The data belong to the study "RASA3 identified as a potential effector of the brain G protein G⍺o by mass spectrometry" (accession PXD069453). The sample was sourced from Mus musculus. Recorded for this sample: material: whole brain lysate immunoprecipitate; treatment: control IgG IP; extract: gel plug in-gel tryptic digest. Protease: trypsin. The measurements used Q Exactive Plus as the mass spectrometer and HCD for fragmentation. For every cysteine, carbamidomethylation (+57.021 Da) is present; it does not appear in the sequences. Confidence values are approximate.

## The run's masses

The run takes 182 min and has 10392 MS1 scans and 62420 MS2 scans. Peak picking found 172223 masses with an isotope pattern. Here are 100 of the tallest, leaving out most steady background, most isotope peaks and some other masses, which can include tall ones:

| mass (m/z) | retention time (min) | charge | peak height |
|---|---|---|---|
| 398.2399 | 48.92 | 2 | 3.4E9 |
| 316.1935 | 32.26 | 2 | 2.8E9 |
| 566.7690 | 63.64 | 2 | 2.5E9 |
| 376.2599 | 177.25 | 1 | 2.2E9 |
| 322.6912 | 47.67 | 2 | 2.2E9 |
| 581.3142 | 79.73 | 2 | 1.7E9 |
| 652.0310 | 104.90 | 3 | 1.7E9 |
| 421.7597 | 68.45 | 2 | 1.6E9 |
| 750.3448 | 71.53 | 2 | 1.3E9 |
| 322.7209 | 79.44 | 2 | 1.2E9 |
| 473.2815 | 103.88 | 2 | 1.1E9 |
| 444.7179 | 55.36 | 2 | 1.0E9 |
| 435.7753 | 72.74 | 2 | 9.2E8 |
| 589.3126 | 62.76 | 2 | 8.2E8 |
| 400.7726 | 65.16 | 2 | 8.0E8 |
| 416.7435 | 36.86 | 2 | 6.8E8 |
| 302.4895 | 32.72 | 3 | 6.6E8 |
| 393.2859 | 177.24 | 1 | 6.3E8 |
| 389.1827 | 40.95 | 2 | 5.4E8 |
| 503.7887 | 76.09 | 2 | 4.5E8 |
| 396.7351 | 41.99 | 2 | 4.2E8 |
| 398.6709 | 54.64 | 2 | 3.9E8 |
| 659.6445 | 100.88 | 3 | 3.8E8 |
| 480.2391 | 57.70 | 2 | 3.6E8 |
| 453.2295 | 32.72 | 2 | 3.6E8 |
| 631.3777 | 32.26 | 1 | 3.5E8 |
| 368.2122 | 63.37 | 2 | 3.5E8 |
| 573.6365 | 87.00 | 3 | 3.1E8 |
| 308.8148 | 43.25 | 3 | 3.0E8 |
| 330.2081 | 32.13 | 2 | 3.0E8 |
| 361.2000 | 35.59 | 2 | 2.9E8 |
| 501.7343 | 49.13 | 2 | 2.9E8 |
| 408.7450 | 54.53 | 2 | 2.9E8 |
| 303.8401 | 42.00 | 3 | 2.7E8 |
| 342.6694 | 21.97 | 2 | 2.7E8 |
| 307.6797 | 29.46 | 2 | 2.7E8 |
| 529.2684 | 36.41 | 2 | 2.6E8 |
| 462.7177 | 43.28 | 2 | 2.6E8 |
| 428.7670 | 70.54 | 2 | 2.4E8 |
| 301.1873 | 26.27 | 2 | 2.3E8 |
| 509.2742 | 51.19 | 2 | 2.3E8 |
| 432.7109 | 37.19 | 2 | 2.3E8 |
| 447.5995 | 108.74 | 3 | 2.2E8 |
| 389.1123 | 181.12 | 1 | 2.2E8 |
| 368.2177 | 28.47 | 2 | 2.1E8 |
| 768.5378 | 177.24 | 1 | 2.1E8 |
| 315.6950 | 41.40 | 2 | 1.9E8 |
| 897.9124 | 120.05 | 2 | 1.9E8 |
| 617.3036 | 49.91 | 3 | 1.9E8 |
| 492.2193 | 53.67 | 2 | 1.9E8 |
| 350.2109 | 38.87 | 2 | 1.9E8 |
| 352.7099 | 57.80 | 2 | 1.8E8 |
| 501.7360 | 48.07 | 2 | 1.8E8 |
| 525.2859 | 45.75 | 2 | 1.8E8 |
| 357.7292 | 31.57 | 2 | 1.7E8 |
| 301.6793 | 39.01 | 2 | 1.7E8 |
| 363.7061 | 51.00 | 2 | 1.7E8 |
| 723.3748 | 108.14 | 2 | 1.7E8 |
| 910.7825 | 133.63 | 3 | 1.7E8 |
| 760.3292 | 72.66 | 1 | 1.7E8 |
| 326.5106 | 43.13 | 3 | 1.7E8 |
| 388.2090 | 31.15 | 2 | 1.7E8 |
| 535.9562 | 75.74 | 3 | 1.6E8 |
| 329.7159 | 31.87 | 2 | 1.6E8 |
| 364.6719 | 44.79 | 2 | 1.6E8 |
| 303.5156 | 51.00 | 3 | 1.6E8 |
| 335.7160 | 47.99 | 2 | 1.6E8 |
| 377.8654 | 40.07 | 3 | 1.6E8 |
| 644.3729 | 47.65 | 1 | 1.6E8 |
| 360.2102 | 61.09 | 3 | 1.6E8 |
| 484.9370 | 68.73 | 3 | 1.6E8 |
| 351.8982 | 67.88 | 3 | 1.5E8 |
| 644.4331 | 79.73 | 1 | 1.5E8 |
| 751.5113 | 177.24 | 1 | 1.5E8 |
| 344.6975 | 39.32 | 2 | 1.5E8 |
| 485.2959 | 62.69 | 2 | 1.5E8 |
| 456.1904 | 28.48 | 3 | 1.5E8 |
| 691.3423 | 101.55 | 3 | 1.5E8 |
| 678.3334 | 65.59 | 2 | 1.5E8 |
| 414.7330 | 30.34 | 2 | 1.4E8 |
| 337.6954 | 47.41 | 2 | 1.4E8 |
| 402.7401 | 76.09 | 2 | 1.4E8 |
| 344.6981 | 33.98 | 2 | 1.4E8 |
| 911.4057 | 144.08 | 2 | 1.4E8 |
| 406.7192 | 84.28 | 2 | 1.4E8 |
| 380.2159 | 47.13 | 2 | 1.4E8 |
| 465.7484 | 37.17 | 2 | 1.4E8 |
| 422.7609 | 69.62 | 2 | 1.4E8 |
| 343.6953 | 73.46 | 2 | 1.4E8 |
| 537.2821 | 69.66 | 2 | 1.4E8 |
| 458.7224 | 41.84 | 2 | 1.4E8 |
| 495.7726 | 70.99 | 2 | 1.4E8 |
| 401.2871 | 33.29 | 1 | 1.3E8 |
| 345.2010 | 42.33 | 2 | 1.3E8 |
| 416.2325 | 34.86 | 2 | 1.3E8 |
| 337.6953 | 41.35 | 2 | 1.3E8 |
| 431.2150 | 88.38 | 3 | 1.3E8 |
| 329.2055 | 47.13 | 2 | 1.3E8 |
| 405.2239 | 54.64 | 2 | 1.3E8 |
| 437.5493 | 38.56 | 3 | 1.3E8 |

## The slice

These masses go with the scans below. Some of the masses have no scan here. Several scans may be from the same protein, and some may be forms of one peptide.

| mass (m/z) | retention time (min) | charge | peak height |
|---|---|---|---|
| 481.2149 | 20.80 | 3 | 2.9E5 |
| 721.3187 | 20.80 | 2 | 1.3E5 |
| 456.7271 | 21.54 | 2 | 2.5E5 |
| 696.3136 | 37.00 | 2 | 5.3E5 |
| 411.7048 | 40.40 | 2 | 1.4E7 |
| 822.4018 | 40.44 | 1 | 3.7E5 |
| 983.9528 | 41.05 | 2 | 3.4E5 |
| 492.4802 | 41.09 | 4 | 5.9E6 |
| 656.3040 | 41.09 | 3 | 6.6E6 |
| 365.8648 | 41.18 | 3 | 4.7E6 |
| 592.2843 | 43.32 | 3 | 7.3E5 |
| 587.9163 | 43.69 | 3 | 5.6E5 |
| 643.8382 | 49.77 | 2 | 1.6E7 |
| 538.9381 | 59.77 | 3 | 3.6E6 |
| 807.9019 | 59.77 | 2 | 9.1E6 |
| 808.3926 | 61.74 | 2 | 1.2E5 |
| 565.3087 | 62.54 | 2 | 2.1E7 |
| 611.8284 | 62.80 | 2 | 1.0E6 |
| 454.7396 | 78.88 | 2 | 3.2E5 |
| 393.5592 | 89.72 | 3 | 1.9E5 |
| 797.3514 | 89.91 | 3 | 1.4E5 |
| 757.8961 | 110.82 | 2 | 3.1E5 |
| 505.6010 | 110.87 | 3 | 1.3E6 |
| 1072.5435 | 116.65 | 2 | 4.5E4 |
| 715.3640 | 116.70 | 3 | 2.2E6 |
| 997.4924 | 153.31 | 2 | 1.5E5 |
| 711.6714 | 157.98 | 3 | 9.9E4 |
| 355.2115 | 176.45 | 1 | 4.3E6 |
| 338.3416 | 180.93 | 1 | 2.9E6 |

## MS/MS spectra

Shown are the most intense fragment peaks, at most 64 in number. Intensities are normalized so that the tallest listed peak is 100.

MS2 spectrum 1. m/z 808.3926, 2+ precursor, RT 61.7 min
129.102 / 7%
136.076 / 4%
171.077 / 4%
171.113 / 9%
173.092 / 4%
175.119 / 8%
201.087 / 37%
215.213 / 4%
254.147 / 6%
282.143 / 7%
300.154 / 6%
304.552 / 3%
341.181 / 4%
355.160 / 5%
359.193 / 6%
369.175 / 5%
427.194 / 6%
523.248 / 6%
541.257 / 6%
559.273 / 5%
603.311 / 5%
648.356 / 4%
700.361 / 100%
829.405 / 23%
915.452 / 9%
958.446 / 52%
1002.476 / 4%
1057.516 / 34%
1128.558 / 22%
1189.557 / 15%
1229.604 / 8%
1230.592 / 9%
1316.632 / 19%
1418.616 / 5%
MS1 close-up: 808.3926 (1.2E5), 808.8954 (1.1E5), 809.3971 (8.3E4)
Assigned peaks: y1 (175.12), y5 (603.31), y6 (700.36), y7 (829.41), y8 (958.45), y9 (1057.52), y10 (1128.56), y11 (1229.60), y12 (1316.63), b2 (201.09), b3 (300.15), b6 (559.27), b3-H2O (282.14), b4-H2O (369.18), b6-H2O (541.26), a2 (173.09), internal AV (171.11), internal AVST (359.19)
Proposed peptide: EAVSTAVEEPPTTQ[+0.9840]R
Estimated probability: 95%

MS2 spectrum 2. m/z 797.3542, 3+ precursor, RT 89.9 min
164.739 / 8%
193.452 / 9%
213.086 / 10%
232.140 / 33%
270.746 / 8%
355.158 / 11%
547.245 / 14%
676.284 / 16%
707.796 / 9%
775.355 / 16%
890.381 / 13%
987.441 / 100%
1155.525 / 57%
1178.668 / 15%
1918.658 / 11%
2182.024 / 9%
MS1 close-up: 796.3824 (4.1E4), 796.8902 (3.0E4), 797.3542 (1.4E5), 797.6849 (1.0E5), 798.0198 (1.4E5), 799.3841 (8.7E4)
Assigned peaks: y2 (232.14), y5 (547.25), y6 (676.28), y7 (775.36), y8 (890.38), y9 (987.44), y11 (1155.53), internal PD (213.09)
Proposed peptide: SSSAMASANLADEPAPDVEAEDGR
Estimated probability: 90%

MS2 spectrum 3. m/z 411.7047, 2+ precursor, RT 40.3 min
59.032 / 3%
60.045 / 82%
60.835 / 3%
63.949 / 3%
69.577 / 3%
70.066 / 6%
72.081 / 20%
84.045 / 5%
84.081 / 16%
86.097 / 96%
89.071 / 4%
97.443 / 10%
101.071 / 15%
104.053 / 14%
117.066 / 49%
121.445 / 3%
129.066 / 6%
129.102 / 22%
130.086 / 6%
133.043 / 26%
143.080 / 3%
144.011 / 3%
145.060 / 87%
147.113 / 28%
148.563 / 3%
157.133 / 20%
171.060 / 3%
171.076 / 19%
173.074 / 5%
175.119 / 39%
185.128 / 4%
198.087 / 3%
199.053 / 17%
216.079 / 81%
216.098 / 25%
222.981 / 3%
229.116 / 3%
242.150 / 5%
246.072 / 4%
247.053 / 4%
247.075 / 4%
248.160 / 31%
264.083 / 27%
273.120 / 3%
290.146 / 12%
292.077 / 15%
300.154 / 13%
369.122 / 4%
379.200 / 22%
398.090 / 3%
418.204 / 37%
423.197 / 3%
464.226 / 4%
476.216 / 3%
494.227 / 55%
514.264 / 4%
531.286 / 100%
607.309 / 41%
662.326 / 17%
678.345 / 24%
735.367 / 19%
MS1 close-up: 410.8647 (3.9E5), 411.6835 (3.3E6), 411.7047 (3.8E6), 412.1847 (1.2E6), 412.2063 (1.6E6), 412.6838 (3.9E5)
Assigned peaks: y1 (147.11), y2 (248.16), y3 (379.20), y4 (494.23), y5 (607.31), y6 (678.35), y7 (735.37), b2 (145.06), b3 (216.10), y1-H2O (129.10), y1-NH3 (130.09), y4-H2O (476.22), b3-H2O (198.09), a1 (60.05), a2 (117.07), internal GA-CO (101.07), internal GA (129.07), internal AI-CO (157.13), internal AI (185.13), internal ID (229.12), internal GAI (242.15), internal DM (247.08), internal AID (300.15), imm K-NH3 (84.08), imm L/I (86.10), imm M (104.05)
Proposed peptide: SGAIDMTK
Estimated probability: 99%

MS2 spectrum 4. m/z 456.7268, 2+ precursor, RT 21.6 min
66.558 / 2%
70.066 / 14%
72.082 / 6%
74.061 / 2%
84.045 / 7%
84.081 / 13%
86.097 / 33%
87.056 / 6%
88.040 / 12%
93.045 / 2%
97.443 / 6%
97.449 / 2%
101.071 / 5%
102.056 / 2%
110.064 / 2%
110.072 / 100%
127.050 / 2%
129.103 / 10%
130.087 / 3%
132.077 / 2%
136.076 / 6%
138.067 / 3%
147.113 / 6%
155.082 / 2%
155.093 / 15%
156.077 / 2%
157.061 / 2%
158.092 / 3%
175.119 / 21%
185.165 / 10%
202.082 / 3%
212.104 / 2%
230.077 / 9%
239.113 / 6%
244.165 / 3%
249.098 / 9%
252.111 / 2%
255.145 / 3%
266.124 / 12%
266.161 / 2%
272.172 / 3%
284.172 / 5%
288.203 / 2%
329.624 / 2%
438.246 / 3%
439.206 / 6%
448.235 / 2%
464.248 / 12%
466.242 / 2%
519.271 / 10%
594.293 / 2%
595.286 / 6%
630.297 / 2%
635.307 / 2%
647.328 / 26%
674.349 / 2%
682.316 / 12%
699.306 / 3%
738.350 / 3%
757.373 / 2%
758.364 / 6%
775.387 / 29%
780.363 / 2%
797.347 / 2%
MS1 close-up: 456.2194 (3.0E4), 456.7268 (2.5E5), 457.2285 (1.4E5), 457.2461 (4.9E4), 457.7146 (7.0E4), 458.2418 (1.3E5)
Assigned peaks: y1 (175.12), y2 (288.20), y3 (448.24), y4 (519.27), y5 (647.33), y6 (775.39), b2 (266.12), y1-NH3 (158.09), y5-NH3 (630.30), y6-NH3 (758.36), b2-NH3 (249.10), imm Q-NH3 (84.05), imm L/I (86.10), imm Q (101.07), imm H (110.07)
Proposed peptide: HQQACLR
Estimated probability: 99%

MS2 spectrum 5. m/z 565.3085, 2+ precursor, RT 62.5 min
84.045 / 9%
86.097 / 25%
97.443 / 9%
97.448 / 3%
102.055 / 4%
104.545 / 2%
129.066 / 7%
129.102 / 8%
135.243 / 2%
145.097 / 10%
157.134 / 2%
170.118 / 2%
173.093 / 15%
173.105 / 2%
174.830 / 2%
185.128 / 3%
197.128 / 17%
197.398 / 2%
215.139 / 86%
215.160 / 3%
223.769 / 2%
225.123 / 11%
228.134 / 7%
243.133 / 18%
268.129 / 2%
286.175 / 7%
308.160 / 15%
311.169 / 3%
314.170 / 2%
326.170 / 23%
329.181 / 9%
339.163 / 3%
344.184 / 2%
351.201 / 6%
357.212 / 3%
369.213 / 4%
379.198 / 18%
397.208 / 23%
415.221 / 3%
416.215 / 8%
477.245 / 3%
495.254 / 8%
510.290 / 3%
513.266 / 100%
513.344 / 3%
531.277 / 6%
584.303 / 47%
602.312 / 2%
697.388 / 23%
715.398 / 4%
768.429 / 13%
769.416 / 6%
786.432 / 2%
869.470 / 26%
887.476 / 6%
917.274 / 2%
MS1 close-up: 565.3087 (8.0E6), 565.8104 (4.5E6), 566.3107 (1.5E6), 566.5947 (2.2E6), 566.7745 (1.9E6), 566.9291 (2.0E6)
Assigned peaks: y4 (416.22), y7 (786.43), y8 (887.48), b2 (243.13), b3 (344.18), b7(2+) (415.22), y1-H2O (129.10), y7-H2O (768.43), y7-NH3 (769.42), y8-H2O (869.47), b2-H2O (225.12), b3-H2O (326.17), b6-NH3 (697.39), a2 (215.14), imm E-H2O (84.05), imm L/I (86.10), imm E (102.06)
Proposed peptide: [+42.0106]-TVTLKEDPGK
Estimated probability: 30%

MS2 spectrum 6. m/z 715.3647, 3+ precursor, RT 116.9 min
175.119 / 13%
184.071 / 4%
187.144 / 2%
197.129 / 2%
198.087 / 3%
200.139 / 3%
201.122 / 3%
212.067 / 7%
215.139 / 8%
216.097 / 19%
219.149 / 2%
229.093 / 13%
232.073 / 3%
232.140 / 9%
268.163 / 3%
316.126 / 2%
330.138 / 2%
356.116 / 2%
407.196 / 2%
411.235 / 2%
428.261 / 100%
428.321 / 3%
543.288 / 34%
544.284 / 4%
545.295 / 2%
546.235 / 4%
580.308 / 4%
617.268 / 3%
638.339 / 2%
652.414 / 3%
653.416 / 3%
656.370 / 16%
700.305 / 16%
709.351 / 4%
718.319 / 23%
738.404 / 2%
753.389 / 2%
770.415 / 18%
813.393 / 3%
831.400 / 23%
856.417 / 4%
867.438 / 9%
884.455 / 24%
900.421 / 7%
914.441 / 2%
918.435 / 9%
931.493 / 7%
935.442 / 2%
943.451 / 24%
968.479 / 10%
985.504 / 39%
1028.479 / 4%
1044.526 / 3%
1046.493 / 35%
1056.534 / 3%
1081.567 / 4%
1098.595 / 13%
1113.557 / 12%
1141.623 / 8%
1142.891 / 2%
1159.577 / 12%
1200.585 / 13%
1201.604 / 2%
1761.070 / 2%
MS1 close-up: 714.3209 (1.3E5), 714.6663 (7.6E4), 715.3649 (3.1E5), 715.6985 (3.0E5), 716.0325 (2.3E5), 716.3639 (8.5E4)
Assigned peaks: y1 (175.12), y2 (232.14), y4 (428.26), y5 (543.29), y6 (656.37), y7 (770.42), y8 (884.46), y9 (985.50), y10 (1098.60), b2 (200.14), b5 (546.24), b6 (617.27), b7 (718.32), b8 (831.40), b9 (918.44), b10 (1046.49), b11 (1159.58), y4-NH3 (411.24), y7-NH3 (753.39), y8-NH3 (867.44), y9-NH3 (968.48), y10-NH3 (1081.57), b7-H2O (700.31), b8-H2O (813.39), b8-H2O(2+) (407.20), b9-H2O (900.42), b10-H2O (1028.48), internal TL-CO (187.14), internal PV (197.13), internal SQ-H2O (198.09), internal LS (201.12), internal TL (215.14), internal SQ (216.10), internal AC (232.07), internal TNN (330.14)
Proposed peptide: KACADATLSQITNNIDPVGR
Estimated probability: 99%
Probable second peptide in the scan: NNSGLSFEELYR/2 at m/z 714.84, with b2 (229.09), b3 (316.13), y4 (580.31), y5 (709.35), y6 (856.42), y7 (943.45), y8 (1056.53), y9 (1113.56), y10 (1200.59)

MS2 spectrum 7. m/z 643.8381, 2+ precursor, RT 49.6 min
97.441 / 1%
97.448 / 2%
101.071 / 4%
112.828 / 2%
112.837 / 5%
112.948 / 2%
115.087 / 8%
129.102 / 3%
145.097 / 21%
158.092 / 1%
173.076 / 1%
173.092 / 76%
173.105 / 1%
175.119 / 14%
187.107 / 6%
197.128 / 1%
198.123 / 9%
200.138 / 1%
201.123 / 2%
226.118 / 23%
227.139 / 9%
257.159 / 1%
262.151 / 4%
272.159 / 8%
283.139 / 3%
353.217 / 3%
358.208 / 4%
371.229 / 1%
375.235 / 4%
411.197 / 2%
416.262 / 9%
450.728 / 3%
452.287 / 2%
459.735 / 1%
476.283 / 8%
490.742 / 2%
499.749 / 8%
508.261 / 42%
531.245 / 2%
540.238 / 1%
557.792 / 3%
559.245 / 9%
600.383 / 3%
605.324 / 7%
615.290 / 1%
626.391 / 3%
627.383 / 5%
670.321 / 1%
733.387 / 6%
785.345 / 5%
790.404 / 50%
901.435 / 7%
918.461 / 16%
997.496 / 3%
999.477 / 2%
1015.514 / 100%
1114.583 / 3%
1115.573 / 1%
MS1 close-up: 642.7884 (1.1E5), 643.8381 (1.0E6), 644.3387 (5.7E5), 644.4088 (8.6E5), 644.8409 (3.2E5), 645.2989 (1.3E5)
Assigned peaks: y1 (175.12), y2 (262.15), y3 (375.24), y4 (476.28), y5 (605.32), y6 (733.39), y7 (790.40), y8 (918.46), y8(2+) (459.74), y9 (1015.51), y9(2+) (508.26), y10 (1114.58), y10(2+) (557.79), b2 (173.09), b3 (272.16), y1-NH3 (158.09), y3-NH3 (358.21), y8-NH3 (901.44), y8-H2O(2+) (450.73), y9-H2O (997.50), y9-NH3(2+) (499.75), a2 (145.10), internal VP (197.13), internal PQ-CO (198.12), internal LS (201.12), internal PQ (226.12), internal PQG (283.14), internal PQGQ (411.20), internal PQGQE (540.24), imm Q (101.07)
Proposed peptide: TAVPQGQETLSR
Estimated probability: 99%

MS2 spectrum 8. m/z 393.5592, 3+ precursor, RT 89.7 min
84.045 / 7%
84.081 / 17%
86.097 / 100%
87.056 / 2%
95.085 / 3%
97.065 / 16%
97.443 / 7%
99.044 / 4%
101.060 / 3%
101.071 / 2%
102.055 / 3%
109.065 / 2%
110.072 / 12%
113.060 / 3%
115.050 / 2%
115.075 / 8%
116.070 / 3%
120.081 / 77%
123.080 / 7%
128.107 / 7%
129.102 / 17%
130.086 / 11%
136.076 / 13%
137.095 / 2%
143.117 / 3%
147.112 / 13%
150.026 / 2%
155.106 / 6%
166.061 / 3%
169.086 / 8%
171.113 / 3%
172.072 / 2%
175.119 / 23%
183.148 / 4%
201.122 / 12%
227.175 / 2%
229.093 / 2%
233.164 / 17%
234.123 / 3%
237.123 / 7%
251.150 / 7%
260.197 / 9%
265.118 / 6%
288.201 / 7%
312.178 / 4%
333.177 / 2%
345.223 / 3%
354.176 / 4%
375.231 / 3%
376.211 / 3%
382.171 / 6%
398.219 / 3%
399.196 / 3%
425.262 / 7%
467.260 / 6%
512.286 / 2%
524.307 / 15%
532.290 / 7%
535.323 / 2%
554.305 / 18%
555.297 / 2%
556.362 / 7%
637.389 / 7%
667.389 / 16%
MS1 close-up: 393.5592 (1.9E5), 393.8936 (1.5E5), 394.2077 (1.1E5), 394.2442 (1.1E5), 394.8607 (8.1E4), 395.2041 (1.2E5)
Assigned peaks: y1 (175.12), y2 (312.18), y3 (425.26), y4 (554.31), y5 (667.39), b2 (171.11), b5 (399.20), b6 (512.29), b5-NH3 (382.17), a2 (143.12), internal GGG (172.07), internal GGN (229.09), imm E-H2O (84.05), imm L/I (86.10), imm N (87.06), imm E (102.06), imm H (110.07)
Proposed peptide: LGGGNLLELHR
Estimated probability: 99%

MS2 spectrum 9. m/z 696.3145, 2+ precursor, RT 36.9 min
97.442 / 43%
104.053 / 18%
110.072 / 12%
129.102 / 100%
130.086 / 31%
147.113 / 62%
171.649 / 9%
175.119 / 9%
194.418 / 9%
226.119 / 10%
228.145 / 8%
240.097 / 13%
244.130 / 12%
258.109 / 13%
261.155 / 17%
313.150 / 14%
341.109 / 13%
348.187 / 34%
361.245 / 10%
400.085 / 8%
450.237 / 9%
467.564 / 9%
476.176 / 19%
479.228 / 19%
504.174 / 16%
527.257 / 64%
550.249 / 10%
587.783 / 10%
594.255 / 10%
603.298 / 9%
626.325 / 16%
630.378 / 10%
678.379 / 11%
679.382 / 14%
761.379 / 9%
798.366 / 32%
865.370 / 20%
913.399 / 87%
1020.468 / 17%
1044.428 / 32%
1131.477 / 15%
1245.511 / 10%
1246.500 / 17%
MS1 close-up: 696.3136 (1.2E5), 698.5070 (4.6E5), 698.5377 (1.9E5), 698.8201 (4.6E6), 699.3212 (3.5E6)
Assigned peaks: y1 (147.11), y2 (261.16), y3 (348.19), y4 (479.23), y5 (594.26), y8 (865.37), b2 (228.15), b5 (527.26), b6 (626.33), b8 (798.37), b9 (913.40), b11 (1131.48), b12 (1245.51), y1-H2O (129.10), y1-NH3 (130.09), y2-NH3 (244.13), imm M (104.05)
Proposed peptide: RAPSDVGDDMSNK
Estimated probability: 99%

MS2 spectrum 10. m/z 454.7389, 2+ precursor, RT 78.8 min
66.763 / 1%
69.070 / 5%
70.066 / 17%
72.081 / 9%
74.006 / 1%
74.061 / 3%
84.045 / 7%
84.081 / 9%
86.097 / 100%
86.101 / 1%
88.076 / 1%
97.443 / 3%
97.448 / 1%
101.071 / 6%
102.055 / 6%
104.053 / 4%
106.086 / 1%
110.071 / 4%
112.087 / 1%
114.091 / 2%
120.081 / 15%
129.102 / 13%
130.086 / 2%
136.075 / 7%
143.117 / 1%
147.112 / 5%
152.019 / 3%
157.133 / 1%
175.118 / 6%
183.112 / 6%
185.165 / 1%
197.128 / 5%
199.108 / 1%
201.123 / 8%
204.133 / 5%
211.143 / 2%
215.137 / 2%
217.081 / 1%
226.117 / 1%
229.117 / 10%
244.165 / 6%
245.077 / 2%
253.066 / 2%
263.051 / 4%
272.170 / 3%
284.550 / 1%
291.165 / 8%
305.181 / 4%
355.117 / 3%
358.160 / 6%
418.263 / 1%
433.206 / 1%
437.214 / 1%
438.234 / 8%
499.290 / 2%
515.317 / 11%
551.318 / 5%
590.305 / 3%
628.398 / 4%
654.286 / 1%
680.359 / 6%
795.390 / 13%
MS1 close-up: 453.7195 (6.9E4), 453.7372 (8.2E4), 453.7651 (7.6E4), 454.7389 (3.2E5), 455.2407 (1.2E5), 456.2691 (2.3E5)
Assigned peaks: y1 (147.11), y2 (204.13), y3 (291.17), y4 (438.23), y5 (551.32), y6 (680.36), y7 (795.39), b2 (229.12), b3 (358.16), y1-H2O (129.10), y1-NH3 (130.09), a2 (201.12), internal DE-CO (217.08), internal DE (245.08), imm E-H2O (84.05), imm K-NH3 (84.08), imm L/I (86.10), imm E (102.06), imm F (120.08)
Proposed peptide: IDELFSGK
Estimated probability: 99%

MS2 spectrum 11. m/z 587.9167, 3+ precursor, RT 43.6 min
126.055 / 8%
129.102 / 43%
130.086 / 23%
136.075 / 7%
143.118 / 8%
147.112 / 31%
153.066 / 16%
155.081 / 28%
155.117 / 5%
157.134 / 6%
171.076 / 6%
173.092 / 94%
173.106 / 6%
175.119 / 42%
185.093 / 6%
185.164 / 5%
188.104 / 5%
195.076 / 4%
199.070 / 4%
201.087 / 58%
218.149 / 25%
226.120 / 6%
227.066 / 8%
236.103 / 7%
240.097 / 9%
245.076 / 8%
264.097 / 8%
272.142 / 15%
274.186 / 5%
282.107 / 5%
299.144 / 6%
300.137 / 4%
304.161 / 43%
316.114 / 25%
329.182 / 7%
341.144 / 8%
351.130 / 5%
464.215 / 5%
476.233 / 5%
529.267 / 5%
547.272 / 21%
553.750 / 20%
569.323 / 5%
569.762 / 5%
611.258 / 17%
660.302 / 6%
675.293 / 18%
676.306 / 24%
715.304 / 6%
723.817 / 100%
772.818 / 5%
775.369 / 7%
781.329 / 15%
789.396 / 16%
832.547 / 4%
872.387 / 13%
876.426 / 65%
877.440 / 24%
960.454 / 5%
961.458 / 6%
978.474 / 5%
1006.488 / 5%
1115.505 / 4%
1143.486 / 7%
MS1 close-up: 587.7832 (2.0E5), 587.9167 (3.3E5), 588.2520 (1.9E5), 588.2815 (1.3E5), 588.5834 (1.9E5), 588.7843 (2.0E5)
Assigned peaks: y1 (175.12), y2 (304.16), y8(2+) (553.75), y9(2+) (611.26), y10(2+) (675.29), y11(2+) (723.82), y12(2+) (781.33), b2 (201.09), b3 (316.11), y11-NH3(2+) (715.30), y12-NH3(2+) (772.82), a2 (173.09), internal PQ (226.12), internal ED-H2O (227.07), internal ED (245.08), internal DPQ (341.14)
Proposed peptide: AEDPQDEQERMEER
Estimated probability: 99%

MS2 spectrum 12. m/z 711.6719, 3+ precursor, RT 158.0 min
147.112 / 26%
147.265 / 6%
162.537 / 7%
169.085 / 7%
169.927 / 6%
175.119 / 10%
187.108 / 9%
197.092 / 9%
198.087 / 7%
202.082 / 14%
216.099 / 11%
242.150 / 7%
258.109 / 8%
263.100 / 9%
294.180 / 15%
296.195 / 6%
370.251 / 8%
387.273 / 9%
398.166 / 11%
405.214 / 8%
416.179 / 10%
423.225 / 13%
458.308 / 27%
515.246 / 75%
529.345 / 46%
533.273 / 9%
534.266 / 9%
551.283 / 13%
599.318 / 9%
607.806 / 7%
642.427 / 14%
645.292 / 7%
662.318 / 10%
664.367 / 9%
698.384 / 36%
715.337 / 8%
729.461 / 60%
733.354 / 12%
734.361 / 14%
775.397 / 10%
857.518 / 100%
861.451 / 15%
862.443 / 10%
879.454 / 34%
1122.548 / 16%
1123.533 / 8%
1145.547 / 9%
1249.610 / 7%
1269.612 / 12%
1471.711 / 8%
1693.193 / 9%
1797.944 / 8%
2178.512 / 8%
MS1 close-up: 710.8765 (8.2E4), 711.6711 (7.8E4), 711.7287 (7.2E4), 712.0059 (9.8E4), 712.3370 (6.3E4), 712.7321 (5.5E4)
Assigned peaks: y1 (147.11), y2 (294.18), y3 (423.23), y4 (551.28), y5 (664.37), y7 (879.45), y9 (1122.55), y10 (1269.61), y12 (1471.71), b4 (416.18), b5 (515.25), b6 (662.32), b7 (733.35), y3-H2O (405.21), y4-H2O (533.27), y4-NH3 (534.27), y6-NH3 (775.40), y7-H2O (861.45), y7-NH3 (862.44), b2-H2O (197.09), b4-H2O (398.17), b6-NH3 (645.29), b7-H2O (715.34), a2 (187.11), internal QS-H2O (198.09), internal SN (202.08), internal QS (216.10), internal QI (242.15), internal QE (258.11), internal FD (263.10)
Proposed peptide: [+42.0106]-ATSNVFAMFDQSQIQEFK
Estimated probability: 90%

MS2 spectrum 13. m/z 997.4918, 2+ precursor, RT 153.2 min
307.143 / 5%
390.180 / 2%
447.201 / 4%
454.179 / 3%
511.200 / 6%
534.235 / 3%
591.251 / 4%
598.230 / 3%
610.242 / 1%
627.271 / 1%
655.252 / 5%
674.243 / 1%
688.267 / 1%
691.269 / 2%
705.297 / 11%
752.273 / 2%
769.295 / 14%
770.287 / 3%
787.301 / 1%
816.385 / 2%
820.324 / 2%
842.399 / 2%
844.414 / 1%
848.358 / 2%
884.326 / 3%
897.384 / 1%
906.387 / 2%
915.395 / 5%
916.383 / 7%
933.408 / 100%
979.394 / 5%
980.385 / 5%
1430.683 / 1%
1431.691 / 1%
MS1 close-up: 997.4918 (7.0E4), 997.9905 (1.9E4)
Assigned peaks: none made
Proposed peptide: unassigned

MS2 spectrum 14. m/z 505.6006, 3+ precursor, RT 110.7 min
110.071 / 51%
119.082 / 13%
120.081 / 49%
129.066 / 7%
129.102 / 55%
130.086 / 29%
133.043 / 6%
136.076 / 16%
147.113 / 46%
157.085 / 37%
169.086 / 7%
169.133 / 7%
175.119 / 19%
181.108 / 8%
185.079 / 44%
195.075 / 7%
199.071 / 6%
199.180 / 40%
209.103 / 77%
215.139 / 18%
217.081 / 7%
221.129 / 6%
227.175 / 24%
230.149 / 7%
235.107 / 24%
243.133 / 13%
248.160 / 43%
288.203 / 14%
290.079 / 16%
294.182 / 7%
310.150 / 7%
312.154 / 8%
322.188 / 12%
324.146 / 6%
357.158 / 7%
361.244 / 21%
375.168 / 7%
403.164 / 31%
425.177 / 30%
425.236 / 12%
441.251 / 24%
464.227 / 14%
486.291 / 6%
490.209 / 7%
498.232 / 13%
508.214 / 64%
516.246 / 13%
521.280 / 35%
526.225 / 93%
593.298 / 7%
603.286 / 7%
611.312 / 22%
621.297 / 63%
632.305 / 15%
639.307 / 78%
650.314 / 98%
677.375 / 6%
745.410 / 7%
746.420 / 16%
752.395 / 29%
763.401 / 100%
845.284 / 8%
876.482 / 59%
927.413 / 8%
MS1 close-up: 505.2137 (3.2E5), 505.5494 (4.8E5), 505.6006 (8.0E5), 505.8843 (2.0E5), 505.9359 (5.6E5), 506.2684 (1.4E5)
Assigned peaks: y1 (147.11), y2 (248.16), y3 (361.24), y4 (521.28), y5 (650.31), y6 (763.40), y7 (876.48), b2 (209.10), b3 (310.15), b4 (425.18), b5 (526.23), b6 (639.31), b7 (752.40), y1-H2O (129.10), y1-NH3 (130.09), y2-H2O (230.15), y5-H2O (632.31), b5-H2O (508.21), b6-H2O (621.30), a2 (181.11), a5 (498.23), a6 (611.31), internal TD-H2O (199.07), internal IL-CO (199.18), internal TI (215.14), internal TD (217.08), internal IL (227.18), internal IE (243.13), internal EC (290.08), internal CLT-H2O (357.16), internal CLT (375.17), internal IEC (403.16), internal LIEC (516.25), imm H (110.07), imm C(cam) (133.04)
Proposed peptide: HATDTILIECLTK
Estimated probability: 99%

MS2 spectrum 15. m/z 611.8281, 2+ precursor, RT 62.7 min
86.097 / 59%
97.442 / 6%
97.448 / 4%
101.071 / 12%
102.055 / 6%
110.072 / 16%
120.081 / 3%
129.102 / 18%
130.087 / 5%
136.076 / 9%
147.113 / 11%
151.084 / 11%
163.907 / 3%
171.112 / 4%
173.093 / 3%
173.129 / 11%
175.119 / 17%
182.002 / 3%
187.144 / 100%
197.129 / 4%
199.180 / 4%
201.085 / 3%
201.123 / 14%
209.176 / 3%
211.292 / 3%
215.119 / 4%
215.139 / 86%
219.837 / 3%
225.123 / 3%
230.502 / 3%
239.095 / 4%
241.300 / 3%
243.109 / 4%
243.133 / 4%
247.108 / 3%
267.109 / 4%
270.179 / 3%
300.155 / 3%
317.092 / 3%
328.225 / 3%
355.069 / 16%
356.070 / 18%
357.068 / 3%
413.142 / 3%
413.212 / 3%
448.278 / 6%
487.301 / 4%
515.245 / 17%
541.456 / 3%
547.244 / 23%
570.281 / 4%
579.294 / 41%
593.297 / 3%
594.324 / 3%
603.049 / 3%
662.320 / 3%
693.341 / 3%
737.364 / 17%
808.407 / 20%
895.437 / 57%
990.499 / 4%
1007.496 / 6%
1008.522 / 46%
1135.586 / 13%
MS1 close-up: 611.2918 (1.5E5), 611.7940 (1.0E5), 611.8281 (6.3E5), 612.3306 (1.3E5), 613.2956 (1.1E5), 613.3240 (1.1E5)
Assigned peaks: y1 (147.11), y4 (448.28), y7 (737.36), y8 (808.41), y9 (895.44), y10 (1008.52), b2 (215.14), b3 (328.23), y1-H2O (129.10), y1-NH3 (130.09), y10-H2O (990.50), b2-H2O (197.13), a2 (187.14), internal IS-CO (173.13), internal IS (201.12), imm L/I (86.10)
Proposed peptide: TLISASSDTTVK
Estimated probability: 99%

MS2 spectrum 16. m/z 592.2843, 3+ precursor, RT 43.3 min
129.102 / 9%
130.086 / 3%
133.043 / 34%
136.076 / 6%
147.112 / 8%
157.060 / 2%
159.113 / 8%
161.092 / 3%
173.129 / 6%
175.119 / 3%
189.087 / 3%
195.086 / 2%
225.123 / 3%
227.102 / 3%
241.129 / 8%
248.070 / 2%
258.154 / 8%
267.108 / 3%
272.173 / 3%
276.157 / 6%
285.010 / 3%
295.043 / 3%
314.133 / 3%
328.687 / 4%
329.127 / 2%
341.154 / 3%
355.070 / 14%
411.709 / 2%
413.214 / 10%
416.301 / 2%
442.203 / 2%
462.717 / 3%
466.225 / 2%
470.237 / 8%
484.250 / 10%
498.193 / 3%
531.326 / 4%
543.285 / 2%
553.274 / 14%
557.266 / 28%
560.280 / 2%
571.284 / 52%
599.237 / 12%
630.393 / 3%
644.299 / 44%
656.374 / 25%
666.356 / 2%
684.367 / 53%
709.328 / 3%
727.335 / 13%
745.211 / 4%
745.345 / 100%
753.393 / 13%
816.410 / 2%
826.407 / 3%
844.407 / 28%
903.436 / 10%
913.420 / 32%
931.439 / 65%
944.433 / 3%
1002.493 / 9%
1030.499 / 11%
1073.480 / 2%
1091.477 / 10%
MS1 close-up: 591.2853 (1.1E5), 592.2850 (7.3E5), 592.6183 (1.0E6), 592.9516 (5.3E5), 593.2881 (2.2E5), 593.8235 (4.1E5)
Assigned peaks: y1 (147.11), y2 (276.16), y3 (413.21), y4 (470.24), y5 (557.27), y6 (644.30), y7 (745.35), y10 (1091.48), b2 (258.15), b4 (484.25), b5 (571.28), b6 (684.37), b7 (844.41), b8 (931.44), b8(2+) (466.23), b9 (1030.50), y1-H2O (129.10), y1-NH3 (130.09), y7-H2O (727.34), y8-H2O (826.41), y10-H2O (1073.48), b2-NH3 (241.13), b5-H2O (553.27), b6-H2O (666.36), b8-H2O (913.42), a5 (543.29), a6 (656.37), a8 (903.44), internal TS-CO (161.09), internal TS (189.09), internal GH (195.09), internal PE (227.10), internal CS (248.07), internal HE (267.11), internal PES (314.13), imm C(cam) (133.04)
Proposed peptide: TRPESICSVTSSGHEK
Estimated probability: 99%

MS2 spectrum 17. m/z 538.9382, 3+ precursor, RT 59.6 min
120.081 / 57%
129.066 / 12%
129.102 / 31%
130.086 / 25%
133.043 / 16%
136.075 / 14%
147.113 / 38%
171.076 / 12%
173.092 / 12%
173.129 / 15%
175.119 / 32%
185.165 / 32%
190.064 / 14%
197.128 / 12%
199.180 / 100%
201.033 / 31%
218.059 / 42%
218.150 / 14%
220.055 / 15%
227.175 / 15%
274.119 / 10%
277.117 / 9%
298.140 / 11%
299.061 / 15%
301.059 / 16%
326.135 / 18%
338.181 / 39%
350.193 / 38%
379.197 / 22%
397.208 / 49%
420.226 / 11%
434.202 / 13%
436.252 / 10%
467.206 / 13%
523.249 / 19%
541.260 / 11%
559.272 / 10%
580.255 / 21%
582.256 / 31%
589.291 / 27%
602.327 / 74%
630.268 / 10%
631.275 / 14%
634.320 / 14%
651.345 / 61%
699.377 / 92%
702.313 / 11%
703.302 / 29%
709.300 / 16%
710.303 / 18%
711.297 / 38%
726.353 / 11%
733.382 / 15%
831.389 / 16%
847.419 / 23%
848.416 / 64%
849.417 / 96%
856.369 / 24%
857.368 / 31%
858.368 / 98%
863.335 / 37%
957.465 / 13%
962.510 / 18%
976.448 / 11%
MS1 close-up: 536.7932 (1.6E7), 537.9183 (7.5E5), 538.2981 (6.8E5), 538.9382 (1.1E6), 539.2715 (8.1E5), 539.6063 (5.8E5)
Relative to scan 1, this peptide measures about 0.98 Da lighter. Shared peaks include that scan's b6 and y1. Shifted by that mass: scan 1's y5 to 602.33, y6 to 699.38, y8 to 957.47.
Assigned peaks: y1 (175.12), y5 (602.33), y6 (699.38), y6(2+) (350.19), y8 (957.47), b6 (559.27), b6-H2O (541.26), a2 (173.09)
Proposed peptide: EAVSTAVEEPPTTQR
Estimated probability: 90%

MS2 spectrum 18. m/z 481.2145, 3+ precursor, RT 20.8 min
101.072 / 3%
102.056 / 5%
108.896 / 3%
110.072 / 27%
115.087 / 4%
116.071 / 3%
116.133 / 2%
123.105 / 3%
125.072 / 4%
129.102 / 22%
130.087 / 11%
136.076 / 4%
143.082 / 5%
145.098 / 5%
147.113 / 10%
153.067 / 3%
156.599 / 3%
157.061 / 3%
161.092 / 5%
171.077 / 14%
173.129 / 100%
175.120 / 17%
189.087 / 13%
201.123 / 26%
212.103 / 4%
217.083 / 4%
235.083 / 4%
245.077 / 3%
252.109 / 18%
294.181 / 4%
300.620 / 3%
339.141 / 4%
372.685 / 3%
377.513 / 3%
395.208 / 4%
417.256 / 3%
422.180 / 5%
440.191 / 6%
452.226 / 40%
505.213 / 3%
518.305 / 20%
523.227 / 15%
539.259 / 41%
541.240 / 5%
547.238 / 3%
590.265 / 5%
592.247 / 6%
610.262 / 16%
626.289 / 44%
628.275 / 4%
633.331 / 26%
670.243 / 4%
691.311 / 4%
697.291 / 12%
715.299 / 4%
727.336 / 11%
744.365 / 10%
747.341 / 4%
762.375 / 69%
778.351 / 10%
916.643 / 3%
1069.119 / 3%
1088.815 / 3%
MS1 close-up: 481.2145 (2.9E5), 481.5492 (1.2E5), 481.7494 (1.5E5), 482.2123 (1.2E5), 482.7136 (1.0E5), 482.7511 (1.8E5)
Assigned peaks: y1 (175.12), y3 (395.21), y4 (452.23), y5 (539.26), y6 (626.29), y7 (727.34), b2 (252.11), b3 (339.14), b4 (440.19), b5 (541.24), b6 (628.28), b7 (715.30), b2-NH3 (235.08), b4-H2O (422.18), b5-H2O (523.23), b6-H2O (610.26), b7-H2O (697.29), imm H (110.07), imm Y (136.08)
Proposed peptide: HNSTTSSTSSGGYR
Estimated probability: 99%
Probable second peptide in the scan: SLEDTKNR/2 at m/z 481.75, with b2 (201.12), y3 (417.26), y4 (518.31), y5 (633.33), y6 (762.38)

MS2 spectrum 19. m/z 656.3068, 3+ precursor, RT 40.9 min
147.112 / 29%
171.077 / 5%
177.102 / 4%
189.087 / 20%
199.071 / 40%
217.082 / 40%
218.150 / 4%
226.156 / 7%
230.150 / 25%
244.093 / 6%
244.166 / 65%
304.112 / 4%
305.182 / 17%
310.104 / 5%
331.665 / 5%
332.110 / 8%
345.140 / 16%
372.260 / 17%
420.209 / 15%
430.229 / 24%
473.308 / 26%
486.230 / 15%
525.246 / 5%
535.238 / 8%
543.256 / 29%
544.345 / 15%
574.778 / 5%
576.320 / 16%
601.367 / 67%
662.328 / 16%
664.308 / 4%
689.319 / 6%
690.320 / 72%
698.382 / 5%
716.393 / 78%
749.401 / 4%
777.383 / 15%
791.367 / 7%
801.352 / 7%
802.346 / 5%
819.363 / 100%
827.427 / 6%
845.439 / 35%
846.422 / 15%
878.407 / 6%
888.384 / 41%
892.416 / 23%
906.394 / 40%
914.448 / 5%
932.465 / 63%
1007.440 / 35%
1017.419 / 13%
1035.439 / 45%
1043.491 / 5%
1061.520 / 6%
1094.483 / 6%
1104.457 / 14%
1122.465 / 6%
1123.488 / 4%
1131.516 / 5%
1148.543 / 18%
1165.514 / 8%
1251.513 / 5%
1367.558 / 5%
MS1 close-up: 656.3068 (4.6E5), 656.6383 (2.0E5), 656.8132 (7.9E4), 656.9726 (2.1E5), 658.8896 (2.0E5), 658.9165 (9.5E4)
Assigned peaks: y1 (147.11), y2 (244.17), y3 (372.26), y4 (473.31), y5 (544.35), y6 (601.37), y7 (716.39), y8 (845.44), y9 (932.47), y10 (1061.52), y11 (1148.54), y11(2+) (574.78), b4 (486.23), b5 (543.26), b6 (690.32), b7 (819.36), b8 (906.39), b9 (1035.44), b10 (1122.47), b11 (1251.51), y2-H2O (226.16), y7-H2O (698.38), y8-H2O (827.43), y10-H2O (1043.49), y11-NH3 (1131.52), b5-H2O (525.25), b7-H2O (801.35), b8-H2O (888.38), b9-H2O (1017.42), b10-H2O (1104.46), a6 (662.33), a7 (791.37), a9 (1007.44), internal ES-CO (189.09), internal ES-H2O (199.07), internal ES (217.08), internal TK (230.15), internal DGA (244.09), internal SES (304.11), internal SED (332.11), internal DGAT (345.14)
Proposed peptide: ERAEGFESESEDGATKPK
Estimated probability: 99%

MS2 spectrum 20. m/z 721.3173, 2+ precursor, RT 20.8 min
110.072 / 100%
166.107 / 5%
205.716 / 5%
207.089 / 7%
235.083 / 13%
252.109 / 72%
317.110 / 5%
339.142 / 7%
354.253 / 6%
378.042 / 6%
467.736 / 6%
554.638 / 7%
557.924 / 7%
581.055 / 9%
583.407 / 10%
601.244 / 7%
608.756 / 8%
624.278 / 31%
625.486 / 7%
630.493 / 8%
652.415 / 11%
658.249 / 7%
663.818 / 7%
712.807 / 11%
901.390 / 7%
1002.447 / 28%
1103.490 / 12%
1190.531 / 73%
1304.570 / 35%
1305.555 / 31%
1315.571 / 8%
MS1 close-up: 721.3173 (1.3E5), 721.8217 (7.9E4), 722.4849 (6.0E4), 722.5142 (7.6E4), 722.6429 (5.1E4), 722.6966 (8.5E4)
Assigned peaks: y9 (901.39), y10 (1002.45), y11 (1103.49), y12 (1190.53), y13 (1304.57), b2 (252.11), b3 (339.14), b2-NH3 (235.08), p-NH3(2+) (712.81), imm H (110.07)
Proposed peptide: HNSTTSSTSSGGYR
Estimated probability: 90%

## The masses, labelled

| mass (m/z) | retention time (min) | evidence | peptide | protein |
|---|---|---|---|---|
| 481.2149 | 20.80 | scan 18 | HNSTTSSTSSGGYR | Abi1 |
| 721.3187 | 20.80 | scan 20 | HNSTTSSTSSGGYR | Abi1 |
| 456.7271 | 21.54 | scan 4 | HQQACLR | Plekha5 |
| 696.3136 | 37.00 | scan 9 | RAPSDVGDDMSNK | Sdc4 |
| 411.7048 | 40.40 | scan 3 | SGAIDMTK | Ank2 |
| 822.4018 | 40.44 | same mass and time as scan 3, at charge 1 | SGAIDMTK | Ank2 |
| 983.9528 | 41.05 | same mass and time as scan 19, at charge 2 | ERAEGFESESEDGATKPK | Ank2 |
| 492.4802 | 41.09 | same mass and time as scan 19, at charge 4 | ERAEGFESESEDGATKPK | Ank2 |
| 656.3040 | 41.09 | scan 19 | ERAEGFESESEDGATKPK | Ank2 |
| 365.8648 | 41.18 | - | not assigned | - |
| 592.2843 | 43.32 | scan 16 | TRPESICSVTSSGHEK | Plekha5 |
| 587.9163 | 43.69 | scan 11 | AEDPQDEQERMEER | Ank2 |
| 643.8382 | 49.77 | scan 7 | TAVPQGQETLSR | Ank2 |
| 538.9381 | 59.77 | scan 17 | EAVSTAVEEPPTTQR | Ank2 |
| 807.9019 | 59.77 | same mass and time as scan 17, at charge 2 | EAVSTAVEEPPTTQR | Ank2 |
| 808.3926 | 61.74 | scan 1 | EAVSTAVEEPPTTQ[+0.9840]R | Ank2 |
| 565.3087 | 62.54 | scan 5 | [+42.0106]-TVTLKEDPGK (only a guess) | Qars1, if the peptide is right |
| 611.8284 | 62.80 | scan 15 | TLISASSDTTVK | Wdr48 |
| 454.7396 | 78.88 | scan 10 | IDELFSGK | Cd81 |
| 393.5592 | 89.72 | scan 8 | LGGGNLLELHR | Cep131 |
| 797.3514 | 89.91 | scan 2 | SSSAMASANLADEPAPDVEAEDGR | Caskin1 |
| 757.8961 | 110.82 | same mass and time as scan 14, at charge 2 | HATDTILIECLTK | Ank2 |
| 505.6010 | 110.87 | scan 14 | HATDTILIECLTK | Ank2 |
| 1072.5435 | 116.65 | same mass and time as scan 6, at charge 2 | KACADATLSQITNNIDPVGR | Gnb1 |
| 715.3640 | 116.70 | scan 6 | KACADATLSQITNNIDPVGR | Gnb1 |
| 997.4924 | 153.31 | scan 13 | not assigned | - |
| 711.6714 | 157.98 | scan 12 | [+42.0106]-ATSNVFAMFDQSQIQEFK | Myl12b (or a close relative) |
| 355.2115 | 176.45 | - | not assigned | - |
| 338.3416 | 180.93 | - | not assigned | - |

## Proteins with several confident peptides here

- Scans 1, 3, 7, 11, 14, 17 and 19: 6 peptides of Ankyrin-2 (Ank2, Q8C8R3). These scans cover residues 3071-3078, 3173-3187, 3324-3335, 3372-3389, 3512-3525 and 3580-3592 of its 3898 residues.
- Scans 4 and 16: 2 peptides of Pleckstrin homology domain containing, family A member 5 (Plekha5, E9Q6H8). These scans cover residues 474-489 and 1077-1083 of its 1269 residues.